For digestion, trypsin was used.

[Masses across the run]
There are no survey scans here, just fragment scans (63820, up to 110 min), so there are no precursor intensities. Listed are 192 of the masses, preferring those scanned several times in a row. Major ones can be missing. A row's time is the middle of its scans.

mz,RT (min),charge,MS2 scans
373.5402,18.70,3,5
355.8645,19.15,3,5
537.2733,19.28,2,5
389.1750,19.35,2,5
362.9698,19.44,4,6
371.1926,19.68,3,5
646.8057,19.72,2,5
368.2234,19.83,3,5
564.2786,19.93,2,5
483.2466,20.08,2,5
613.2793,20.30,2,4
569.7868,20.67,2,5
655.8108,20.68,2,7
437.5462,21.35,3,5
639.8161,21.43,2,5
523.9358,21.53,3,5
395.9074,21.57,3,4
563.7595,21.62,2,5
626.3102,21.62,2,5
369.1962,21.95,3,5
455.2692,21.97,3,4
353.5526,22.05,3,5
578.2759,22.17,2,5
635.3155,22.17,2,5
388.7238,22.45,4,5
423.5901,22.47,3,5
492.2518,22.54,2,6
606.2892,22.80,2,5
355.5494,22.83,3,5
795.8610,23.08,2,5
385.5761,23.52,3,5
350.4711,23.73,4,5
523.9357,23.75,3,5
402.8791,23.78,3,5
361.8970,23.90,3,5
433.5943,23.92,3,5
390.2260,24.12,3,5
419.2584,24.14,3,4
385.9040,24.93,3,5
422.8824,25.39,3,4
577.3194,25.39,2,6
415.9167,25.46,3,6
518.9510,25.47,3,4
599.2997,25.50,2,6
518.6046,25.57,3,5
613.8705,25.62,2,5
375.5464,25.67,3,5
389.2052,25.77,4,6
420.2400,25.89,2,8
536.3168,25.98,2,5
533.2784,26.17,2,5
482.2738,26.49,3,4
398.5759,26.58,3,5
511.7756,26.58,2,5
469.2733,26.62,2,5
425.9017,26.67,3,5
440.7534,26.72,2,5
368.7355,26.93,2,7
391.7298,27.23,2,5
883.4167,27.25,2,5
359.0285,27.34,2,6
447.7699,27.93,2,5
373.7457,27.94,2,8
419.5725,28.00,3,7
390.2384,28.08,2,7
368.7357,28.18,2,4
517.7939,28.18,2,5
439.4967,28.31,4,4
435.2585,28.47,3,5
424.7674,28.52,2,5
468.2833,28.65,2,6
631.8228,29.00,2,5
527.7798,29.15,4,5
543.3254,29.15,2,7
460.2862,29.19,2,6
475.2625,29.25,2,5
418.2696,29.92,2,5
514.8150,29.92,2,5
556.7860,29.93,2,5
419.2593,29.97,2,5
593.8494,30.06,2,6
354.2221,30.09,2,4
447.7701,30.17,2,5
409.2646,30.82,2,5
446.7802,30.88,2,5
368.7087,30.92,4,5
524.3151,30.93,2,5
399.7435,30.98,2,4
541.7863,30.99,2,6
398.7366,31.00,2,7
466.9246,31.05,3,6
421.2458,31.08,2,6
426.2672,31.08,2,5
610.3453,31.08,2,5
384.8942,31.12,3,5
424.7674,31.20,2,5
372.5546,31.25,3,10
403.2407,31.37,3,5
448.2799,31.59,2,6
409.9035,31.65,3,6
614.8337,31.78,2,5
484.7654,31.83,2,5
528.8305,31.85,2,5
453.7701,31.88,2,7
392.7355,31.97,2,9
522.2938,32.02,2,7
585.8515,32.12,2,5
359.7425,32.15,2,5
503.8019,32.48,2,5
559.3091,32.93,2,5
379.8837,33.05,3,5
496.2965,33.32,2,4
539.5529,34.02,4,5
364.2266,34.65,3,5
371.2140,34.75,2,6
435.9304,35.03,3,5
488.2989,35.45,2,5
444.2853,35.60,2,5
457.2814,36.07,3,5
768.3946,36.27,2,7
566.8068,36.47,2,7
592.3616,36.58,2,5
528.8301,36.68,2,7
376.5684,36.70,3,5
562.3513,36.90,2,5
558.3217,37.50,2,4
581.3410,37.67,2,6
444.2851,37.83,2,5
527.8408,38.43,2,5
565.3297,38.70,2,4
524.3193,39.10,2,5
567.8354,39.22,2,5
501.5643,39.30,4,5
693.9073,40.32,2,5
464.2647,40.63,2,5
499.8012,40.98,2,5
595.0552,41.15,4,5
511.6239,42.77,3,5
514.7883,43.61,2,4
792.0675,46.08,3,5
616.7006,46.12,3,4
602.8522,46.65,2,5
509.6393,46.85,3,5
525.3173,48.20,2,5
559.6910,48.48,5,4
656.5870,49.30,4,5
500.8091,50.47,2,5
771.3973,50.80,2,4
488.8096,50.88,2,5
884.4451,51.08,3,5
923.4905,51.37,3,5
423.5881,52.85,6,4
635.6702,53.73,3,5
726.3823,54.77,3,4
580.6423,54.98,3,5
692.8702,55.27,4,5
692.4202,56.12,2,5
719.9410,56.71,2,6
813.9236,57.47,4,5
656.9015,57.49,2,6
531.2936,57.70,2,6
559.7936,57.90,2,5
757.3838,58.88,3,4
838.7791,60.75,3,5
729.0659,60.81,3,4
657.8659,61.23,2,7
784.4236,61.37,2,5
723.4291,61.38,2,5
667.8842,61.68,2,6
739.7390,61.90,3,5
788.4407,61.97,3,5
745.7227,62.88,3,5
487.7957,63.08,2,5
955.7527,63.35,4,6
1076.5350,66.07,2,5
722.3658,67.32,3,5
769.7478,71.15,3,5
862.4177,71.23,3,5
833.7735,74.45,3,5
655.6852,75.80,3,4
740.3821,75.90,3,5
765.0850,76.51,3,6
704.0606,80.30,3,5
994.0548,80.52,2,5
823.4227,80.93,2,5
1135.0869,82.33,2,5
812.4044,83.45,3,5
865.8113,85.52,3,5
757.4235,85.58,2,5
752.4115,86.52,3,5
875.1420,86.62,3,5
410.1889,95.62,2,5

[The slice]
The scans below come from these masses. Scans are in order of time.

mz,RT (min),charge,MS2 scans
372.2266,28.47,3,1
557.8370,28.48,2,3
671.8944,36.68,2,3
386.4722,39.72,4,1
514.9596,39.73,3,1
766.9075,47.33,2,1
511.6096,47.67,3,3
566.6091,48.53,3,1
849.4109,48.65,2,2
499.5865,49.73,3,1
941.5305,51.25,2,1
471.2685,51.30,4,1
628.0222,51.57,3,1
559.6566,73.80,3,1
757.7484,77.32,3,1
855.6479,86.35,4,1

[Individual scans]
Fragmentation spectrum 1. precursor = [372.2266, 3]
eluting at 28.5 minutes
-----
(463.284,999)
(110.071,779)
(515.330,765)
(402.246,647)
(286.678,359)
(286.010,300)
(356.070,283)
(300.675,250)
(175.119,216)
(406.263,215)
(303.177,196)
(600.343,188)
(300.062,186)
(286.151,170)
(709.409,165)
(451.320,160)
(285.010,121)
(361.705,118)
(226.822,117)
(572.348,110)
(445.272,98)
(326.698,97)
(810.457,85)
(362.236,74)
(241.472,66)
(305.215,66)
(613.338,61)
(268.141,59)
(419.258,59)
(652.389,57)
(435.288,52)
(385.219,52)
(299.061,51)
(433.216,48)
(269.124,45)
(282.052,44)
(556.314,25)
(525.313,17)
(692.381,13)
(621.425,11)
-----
Plausible peptides:
1) (+304.21)-TGHLVQR | secure, 99%
Fragment annotation: 110.071 imm(H), 175.119 y1, 286.151 y2-NH3, 300.675 b3^2, 303.177 y2, 305.215 intact tag, 326.698 y5^2, 385.219 y3-NH3, 402.246 y3, 406.263 b1, 435.288 a2, 445.272 b2-H2O, 463.284 b2, 515.330 y4, 572.348 a3, 600.343 b3, 652.389 y5, 692.381 y6-NH3, 709.409 y6

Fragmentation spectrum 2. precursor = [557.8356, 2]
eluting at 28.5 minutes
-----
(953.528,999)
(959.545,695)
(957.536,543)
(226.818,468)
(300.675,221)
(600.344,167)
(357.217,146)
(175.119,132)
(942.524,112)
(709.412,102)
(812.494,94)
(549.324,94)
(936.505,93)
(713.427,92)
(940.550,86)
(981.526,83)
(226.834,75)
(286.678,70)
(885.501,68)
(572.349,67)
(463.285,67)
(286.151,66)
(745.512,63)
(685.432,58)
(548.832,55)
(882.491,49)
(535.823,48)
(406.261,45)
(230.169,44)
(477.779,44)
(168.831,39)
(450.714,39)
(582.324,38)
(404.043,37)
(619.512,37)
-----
Same neutral mass as scan 1, in a different charge state and at about the same time. Shared peaks include scan 1's b1, b2, b3, y1 and y6.
Plausible peptides:
1) (+304.21)-TGHLVQR | secure, 98%
Fragment annotation: 175.119 y1, 286.151 y2-NH3, 357.217 b4^2, 406.261 b1, 463.285 b2, 548.832 precursor-H2O^2, 549.324 precursor-NH3^2, 572.349 a3, 600.344 b3, 685.432 a4, 709.412 y6, 713.427 b4, 812.494 b5, 940.550 b6

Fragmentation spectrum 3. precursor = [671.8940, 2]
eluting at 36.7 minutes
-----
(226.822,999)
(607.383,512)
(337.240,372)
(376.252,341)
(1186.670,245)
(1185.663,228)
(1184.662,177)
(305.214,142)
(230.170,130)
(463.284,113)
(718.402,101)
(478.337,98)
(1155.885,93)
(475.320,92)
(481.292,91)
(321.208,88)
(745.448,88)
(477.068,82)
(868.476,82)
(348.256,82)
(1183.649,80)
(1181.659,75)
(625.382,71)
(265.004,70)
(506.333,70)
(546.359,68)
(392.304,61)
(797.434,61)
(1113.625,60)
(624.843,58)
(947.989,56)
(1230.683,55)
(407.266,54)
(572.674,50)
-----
Plausible peptides:
1) (+304.21)-AVAGDSSK(+304.21) | probable, 95%
Fragment annotation: 305.214 intact tag, 348.256 a1, 376.252 b1, 475.320 b2, 546.359 b3, 607.383 y3-H2O, 625.382 y3, 718.402 b5, 797.434 y5, 868.476 y6

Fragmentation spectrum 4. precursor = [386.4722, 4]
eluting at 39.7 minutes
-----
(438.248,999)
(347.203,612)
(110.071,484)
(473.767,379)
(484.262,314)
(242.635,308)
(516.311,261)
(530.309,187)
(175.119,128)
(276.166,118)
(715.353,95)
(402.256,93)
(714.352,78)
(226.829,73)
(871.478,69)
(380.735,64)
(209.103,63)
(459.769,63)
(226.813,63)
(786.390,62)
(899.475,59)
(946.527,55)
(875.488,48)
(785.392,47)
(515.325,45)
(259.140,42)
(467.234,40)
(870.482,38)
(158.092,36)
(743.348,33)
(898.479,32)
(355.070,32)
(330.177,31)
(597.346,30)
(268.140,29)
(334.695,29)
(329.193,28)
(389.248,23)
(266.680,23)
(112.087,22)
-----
Plausible peptides:
1) (+304.21)-ARVEDALHATR | secure, 99%
Fragment annotation: 110.071 imm(H), 112.087 imm(R-NH3), 158.092 y1-NH3, 175.119 y1, 209.103 internal HA, 242.635 y4^2, 259.140 y2-NH3, 266.680 b2^2, 276.166 y2, 329.193 y3-H2O, 330.177 y3-NH3, 334.695 y6^2, 347.203 y3, 380.735 b4^2, 438.248 b5^2, 467.234 y4-NH3, 473.767 b6^2, 484.262 y4, 515.325 b2-NH3, 530.309 b7^2, 597.346 y5, 875.488 b5, 946.527 b6

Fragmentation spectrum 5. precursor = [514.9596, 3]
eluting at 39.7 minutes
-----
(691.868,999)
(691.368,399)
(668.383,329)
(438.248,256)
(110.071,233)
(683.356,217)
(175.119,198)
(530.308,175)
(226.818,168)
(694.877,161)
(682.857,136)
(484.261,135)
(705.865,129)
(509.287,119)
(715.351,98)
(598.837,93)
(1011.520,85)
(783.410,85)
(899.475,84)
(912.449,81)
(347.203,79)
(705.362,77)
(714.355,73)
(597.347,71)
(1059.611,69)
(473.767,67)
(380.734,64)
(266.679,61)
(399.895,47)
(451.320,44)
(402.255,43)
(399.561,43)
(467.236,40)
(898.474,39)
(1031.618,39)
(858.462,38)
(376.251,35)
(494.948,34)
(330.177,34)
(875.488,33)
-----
Same neutral mass as scan 4, in a different charge state and at about the same time. Recurring here: scan 4's b5, b5^2, b6^2, b7^2, y1, y3, y4 and y5.
Plausible peptides:
1) (+304.21)-ARVEDALHATR | secure, 99%
Fragment annotation: 110.071 imm(H), 175.119 y1, 266.679 b2^2, 330.177 y3-NH3, 347.203 y3, 376.251 b1, 380.734 b4^2, 438.248 b5^2, 467.236 y4-NH3, 473.767 b6^2, 484.261 y4, 509.287 precursor-NH3^3, 530.308 b7^2, 597.347 y5, 598.837 b8^2, 668.383 y6, 783.410 y7, 858.462 b5-NH3, 875.488 b5, 912.449 y8, 1011.520 y9, 1031.618 a7, 1059.611 b7

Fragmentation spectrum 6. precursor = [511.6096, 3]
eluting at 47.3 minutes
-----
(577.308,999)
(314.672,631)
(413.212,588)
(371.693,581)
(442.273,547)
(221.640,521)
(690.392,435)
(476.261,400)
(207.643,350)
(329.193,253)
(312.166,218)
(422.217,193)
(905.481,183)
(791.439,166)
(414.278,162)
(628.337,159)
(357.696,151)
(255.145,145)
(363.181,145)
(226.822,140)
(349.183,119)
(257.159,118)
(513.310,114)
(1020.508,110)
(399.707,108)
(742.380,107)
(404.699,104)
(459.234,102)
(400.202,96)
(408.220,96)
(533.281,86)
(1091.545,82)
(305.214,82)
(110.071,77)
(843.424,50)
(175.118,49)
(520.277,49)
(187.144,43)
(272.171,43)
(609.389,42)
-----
Plausible peptides:
1) (+304.21)-HADNTLTFGPR | secure, 99%
Fragment annotation: 110.071 imm(H), 175.118 y1, 221.640 b1^2, 255.145 y2-NH3, 257.159 b2^2, 272.171 y2, 305.214 intact tag, 312.166 y3-NH3, 314.672 b3^2, 329.193 y3, 363.181 b4-NH3^2, 371.693 b4^2, 413.212 b5-H2O^2, 414.278 a1, 422.217 b5^2, 442.273 b1, 459.234 y4-NH3, 476.261 y4, 513.310 b2, 520.277 b7-H2O^2, 577.308 y5, 628.337 b3, 690.392 y6, 742.380 b4, 791.439 y7, 843.424 b5, 905.481 y8, 1020.508 y9, 1091.545 y10

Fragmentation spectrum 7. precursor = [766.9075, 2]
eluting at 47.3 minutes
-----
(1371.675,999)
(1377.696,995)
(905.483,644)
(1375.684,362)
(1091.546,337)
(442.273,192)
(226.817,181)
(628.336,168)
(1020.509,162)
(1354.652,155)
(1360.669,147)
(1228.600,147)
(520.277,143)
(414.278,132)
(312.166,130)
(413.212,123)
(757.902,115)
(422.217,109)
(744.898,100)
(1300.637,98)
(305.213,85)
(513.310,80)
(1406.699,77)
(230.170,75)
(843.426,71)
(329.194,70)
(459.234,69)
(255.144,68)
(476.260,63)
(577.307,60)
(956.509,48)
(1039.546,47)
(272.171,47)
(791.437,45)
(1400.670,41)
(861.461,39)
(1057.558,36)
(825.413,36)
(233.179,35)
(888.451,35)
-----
The same neutral mass as scan 6, in a different charge state and at about the same time. Recurring here: scan 6's y2, y3, y4, y5, y7, y8, y9 and y10.
Plausible peptides:
1) (+304.21)-HADNTLTFGPR | secure, 99%
Fragment annotation: 255.144 y2-NH3, 272.171 y2, 305.213 intact tag, 312.166 y3-NH3, 329.194 y3, 413.212 b5-H2O^2, 414.278 a1, 422.217 b5^2, 442.273 b1, 459.234 y4-NH3, 476.260 y4, 513.310 b2, 520.277 b7-H2O^2, 577.307 y5, 628.336 b3, 757.902 precursor-H2O^2, 791.437 y7, 825.413 b5-H2O, 843.426 b5, 888.451 y8-NH3, 905.483 y8, 956.509 b6, 1020.509 y9, 1039.546 b7-H2O, 1057.558 b7, 1091.546 y10

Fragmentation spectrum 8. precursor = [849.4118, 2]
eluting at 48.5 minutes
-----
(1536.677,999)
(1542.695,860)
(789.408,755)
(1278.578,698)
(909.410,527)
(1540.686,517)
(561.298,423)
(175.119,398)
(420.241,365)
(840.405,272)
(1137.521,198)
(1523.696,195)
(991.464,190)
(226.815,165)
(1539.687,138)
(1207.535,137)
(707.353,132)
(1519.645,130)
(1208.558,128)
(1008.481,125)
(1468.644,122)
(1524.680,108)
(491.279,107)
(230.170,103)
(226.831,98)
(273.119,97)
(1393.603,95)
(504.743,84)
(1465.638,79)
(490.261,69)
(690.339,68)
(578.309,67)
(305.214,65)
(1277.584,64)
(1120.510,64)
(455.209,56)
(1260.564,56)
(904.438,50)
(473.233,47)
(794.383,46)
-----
Plausible peptides:
1) (+304.21)-DASESDVEASLDR | secure, 99%
Fragment annotation: 175.119 y1, 273.119 y2-NH3, 305.214 intact tag, 420.241 b1, 473.233 y4-NH3, 490.261 y4, 491.279 b2, 561.298 y5, 578.309 b3, 690.339 y6, 707.353 b4, 789.408 y7, 794.383 b5, 840.405 precursor-H2O^2, 904.438 y8, 909.410 b6, 991.464 y9, 1008.481 b7, 1120.510 y10, 1137.521 b8, 1207.535 y11, 1208.558 b9, 1260.564 y12-H2O, 1277.584 b10-H2O, 1278.578 y12, 1523.696 b12

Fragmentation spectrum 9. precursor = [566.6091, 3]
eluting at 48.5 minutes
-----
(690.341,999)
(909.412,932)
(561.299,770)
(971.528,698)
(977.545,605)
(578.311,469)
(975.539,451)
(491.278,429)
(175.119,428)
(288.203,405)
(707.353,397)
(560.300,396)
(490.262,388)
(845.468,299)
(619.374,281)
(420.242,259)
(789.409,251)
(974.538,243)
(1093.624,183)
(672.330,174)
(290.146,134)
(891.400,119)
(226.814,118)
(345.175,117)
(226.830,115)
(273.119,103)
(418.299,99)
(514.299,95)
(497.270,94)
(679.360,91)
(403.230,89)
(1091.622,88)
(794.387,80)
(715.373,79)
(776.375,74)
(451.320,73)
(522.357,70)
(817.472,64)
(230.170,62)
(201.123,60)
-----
Same neutral mass as scan 8, in a different charge state and at about the same time. The peaks in common include that scan's b4, b5, b6, y1, y4, y5, y6 and y7.
Plausible peptides:
1) (+304.21)-DASESDVEASLDR | secure, 99%
Fragment annotation: 175.119 y1, 201.123 internal SL, 273.119 y2-NH3, 290.146 y2, 403.230 y3, 420.242 b1, 490.262 y4, 491.278 b2, 560.300 b3-H2O, 561.299 y5, 578.311 b3, 672.330 y6-H2O, 679.360 a4, 690.341 y6, 707.353 b4, 776.375 b5-H2O, 789.409 y7, 794.387 b5, 891.400 b6-H2O, 909.412 b6

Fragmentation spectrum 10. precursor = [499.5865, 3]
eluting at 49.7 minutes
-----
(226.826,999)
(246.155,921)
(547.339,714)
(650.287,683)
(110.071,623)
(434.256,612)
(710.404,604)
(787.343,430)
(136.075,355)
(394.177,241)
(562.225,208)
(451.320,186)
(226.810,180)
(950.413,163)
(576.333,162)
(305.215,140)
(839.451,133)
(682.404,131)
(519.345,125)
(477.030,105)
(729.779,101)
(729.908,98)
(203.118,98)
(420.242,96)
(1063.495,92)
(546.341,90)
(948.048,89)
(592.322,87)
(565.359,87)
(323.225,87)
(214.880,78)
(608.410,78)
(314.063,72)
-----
Plausible peptides:
1) (+304.21)-EIYHAW(+31.99)DAR | probable, 90%
Fragment annotation: 110.071 imm(H), 136.075 imm(Y), 246.155 y2, 305.215 intact tag, 394.177 y6^2, 434.256 b1, 519.345 a2, 547.339 b2, 562.225 y4-NH3, 650.287 y5, 682.404 a3, 710.404 b3, 787.343 y6, 950.413 y7, 1063.495 y8

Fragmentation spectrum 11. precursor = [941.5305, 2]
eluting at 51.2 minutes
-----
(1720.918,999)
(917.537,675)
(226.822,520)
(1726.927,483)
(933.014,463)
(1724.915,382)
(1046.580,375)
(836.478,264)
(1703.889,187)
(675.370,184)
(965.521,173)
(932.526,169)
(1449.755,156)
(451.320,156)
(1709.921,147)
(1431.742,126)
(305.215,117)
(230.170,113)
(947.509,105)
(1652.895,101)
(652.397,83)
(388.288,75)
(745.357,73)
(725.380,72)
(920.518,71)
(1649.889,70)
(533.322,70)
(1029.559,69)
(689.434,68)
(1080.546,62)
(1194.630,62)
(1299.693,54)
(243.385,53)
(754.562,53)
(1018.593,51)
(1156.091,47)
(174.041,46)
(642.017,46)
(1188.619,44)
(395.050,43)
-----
Plausible peptides:
1) (+304.21)-LDRLDEPSSNK(+304.21) | secure, 99%
Fragment annotation: 305.215 intact tag, 451.320 y1, 533.322 b2, 652.397 y3, 675.370 y9^2, 836.478 y5, 917.537 b5, 932.526 precursor-H2O^2, 933.014 precursor-NH3^2, 947.509 y6-H2O, 965.521 y6, 1029.559 b6-NH3, 1046.580 b6, 1080.546 y7, 1299.693 b9-H2O, 1431.742 b10

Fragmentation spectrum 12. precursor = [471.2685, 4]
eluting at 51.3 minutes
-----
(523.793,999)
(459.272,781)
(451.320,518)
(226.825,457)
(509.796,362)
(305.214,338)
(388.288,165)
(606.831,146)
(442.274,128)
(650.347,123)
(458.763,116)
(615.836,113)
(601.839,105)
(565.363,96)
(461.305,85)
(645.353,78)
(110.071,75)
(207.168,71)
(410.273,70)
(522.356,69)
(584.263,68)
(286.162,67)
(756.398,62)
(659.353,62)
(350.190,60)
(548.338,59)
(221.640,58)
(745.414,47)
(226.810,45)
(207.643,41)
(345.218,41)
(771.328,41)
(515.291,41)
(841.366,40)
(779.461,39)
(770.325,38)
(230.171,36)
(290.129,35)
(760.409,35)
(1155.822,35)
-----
Plausible peptides:
1) (+304.21)-LDRLDEPSSNK(+304.21) | secure, 99%
Fragment annotation: 305.214 intact tag, 345.218 b3^2, 451.320 y1, 459.272 b5^2, 523.793 b6^2, 548.338 y2-NH3, 565.363 y2, 606.831 b8-H2O^2, 615.836 b8^2, 650.347 b9-H2O^2, 659.353 b9^2

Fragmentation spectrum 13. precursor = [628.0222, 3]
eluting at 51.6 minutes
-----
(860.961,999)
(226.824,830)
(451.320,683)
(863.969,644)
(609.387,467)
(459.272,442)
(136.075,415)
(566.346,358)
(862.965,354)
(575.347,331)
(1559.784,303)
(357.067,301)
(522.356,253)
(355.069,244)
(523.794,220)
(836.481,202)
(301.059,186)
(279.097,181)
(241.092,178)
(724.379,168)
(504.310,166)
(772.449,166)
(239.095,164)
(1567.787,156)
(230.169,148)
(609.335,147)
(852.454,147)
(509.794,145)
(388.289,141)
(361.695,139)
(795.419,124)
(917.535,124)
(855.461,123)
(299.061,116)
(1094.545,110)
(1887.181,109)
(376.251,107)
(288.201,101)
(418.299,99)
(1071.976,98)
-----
The same neutral mass as scan 12, in a different charge state and at about the same time. The peaks in common include scan 12's b5^2, b6^2 and y1.
Plausible peptides:
1) (+304.21)-LDRLDEPSSNK(+304.21) | probable, 90%
Fragment annotation: 418.299 b1, 451.320 y1, 459.272 b5^2, 523.794 b6^2, 724.379 y10-NH3^2, 836.481 y5, 917.535 b5

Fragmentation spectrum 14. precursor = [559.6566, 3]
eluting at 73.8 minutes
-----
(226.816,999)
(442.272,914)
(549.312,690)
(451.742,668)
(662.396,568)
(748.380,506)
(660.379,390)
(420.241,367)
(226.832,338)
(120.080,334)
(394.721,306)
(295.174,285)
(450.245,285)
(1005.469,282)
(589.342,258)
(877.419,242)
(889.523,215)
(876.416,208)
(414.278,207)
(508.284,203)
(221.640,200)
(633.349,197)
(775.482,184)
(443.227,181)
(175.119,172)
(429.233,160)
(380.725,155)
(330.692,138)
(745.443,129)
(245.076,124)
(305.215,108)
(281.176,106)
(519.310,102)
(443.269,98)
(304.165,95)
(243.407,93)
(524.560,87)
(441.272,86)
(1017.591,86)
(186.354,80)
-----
Plausible peptides:
1) (+304.21)-HFAQNLIVGFAR | secure, 99%
Fragment annotation: 120.080 imm(F), 175.119 y1, 221.640 b1^2, 295.174 b2^2, 304.165 internal VGF, 305.215 intact tag, 330.692 b3^2, 394.721 b4^2, 414.278 a1, 442.272 b1, 443.227 b5-NH3^2, 450.245 y4, 451.742 b5^2, 508.284 b6^2, 549.312 y5, 589.342 b2, 660.379 b3, 662.396 y6, 775.482 y7, 889.523 y8

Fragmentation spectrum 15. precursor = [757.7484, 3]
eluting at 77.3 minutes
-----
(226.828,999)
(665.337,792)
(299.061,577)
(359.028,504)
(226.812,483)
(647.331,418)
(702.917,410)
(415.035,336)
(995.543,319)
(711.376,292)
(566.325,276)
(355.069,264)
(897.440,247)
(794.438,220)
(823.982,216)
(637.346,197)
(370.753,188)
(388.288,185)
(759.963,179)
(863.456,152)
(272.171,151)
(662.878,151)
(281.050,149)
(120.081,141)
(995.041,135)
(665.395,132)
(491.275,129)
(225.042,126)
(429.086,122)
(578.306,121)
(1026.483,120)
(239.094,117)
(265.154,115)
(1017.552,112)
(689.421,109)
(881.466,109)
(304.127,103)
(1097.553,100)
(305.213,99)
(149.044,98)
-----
Plausible peptides:
1) (+304.21)-ADSSPPLK(+304.21)IESDGTVF | probable, 90%
Fragment annotation: 120.081 imm(F), 265.154 y2, 305.213 intact tag, 491.275 b2, 578.306 b3, 637.346 a4, 647.331 b4-H2O, 665.337 b4, 702.917 b8^2, 823.982 b10^2, 995.041 b14-H2O^2

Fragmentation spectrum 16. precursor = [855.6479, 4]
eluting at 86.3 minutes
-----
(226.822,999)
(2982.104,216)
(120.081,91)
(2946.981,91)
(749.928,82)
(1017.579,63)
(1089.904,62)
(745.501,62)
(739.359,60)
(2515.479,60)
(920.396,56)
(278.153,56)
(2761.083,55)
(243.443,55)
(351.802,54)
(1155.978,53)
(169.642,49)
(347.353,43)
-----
Plausible peptides: no peptide assigned

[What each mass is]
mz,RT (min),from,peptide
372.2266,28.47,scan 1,(+304.21)-TGHLVQR
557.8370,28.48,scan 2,(+304.21)-TGHLVQR
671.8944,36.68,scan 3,(+304.21)-AVAGDSSK(+304.21)
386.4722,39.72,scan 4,(+304.21)-ARVEDALHATR
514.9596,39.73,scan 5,(+304.21)-ARVEDALHATR
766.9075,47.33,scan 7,(+304.21)-HADNTLTFGPR
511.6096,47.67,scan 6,(+304.21)-HADNTLTFGPR
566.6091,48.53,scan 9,(+304.21)-DASESDVEASLDR
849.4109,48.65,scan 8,(+304.21)-DASESDVEASLDR
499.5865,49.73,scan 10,(+304.21)-EIYHAW(+31.99)DAR
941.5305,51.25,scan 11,(+304.21)-LDRLDEPSSNK(+304.21)
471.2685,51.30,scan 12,(+304.21)-LDRLDEPSSNK(+304.21)
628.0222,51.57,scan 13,(+304.21)-LDRLDEPSSNK(+304.21)
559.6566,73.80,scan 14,(+304.21)-HFAQNLIVGFAR
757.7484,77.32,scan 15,(+304.21)-ADSSPPLK(+304.21)IESDGTVF
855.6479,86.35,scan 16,not assigned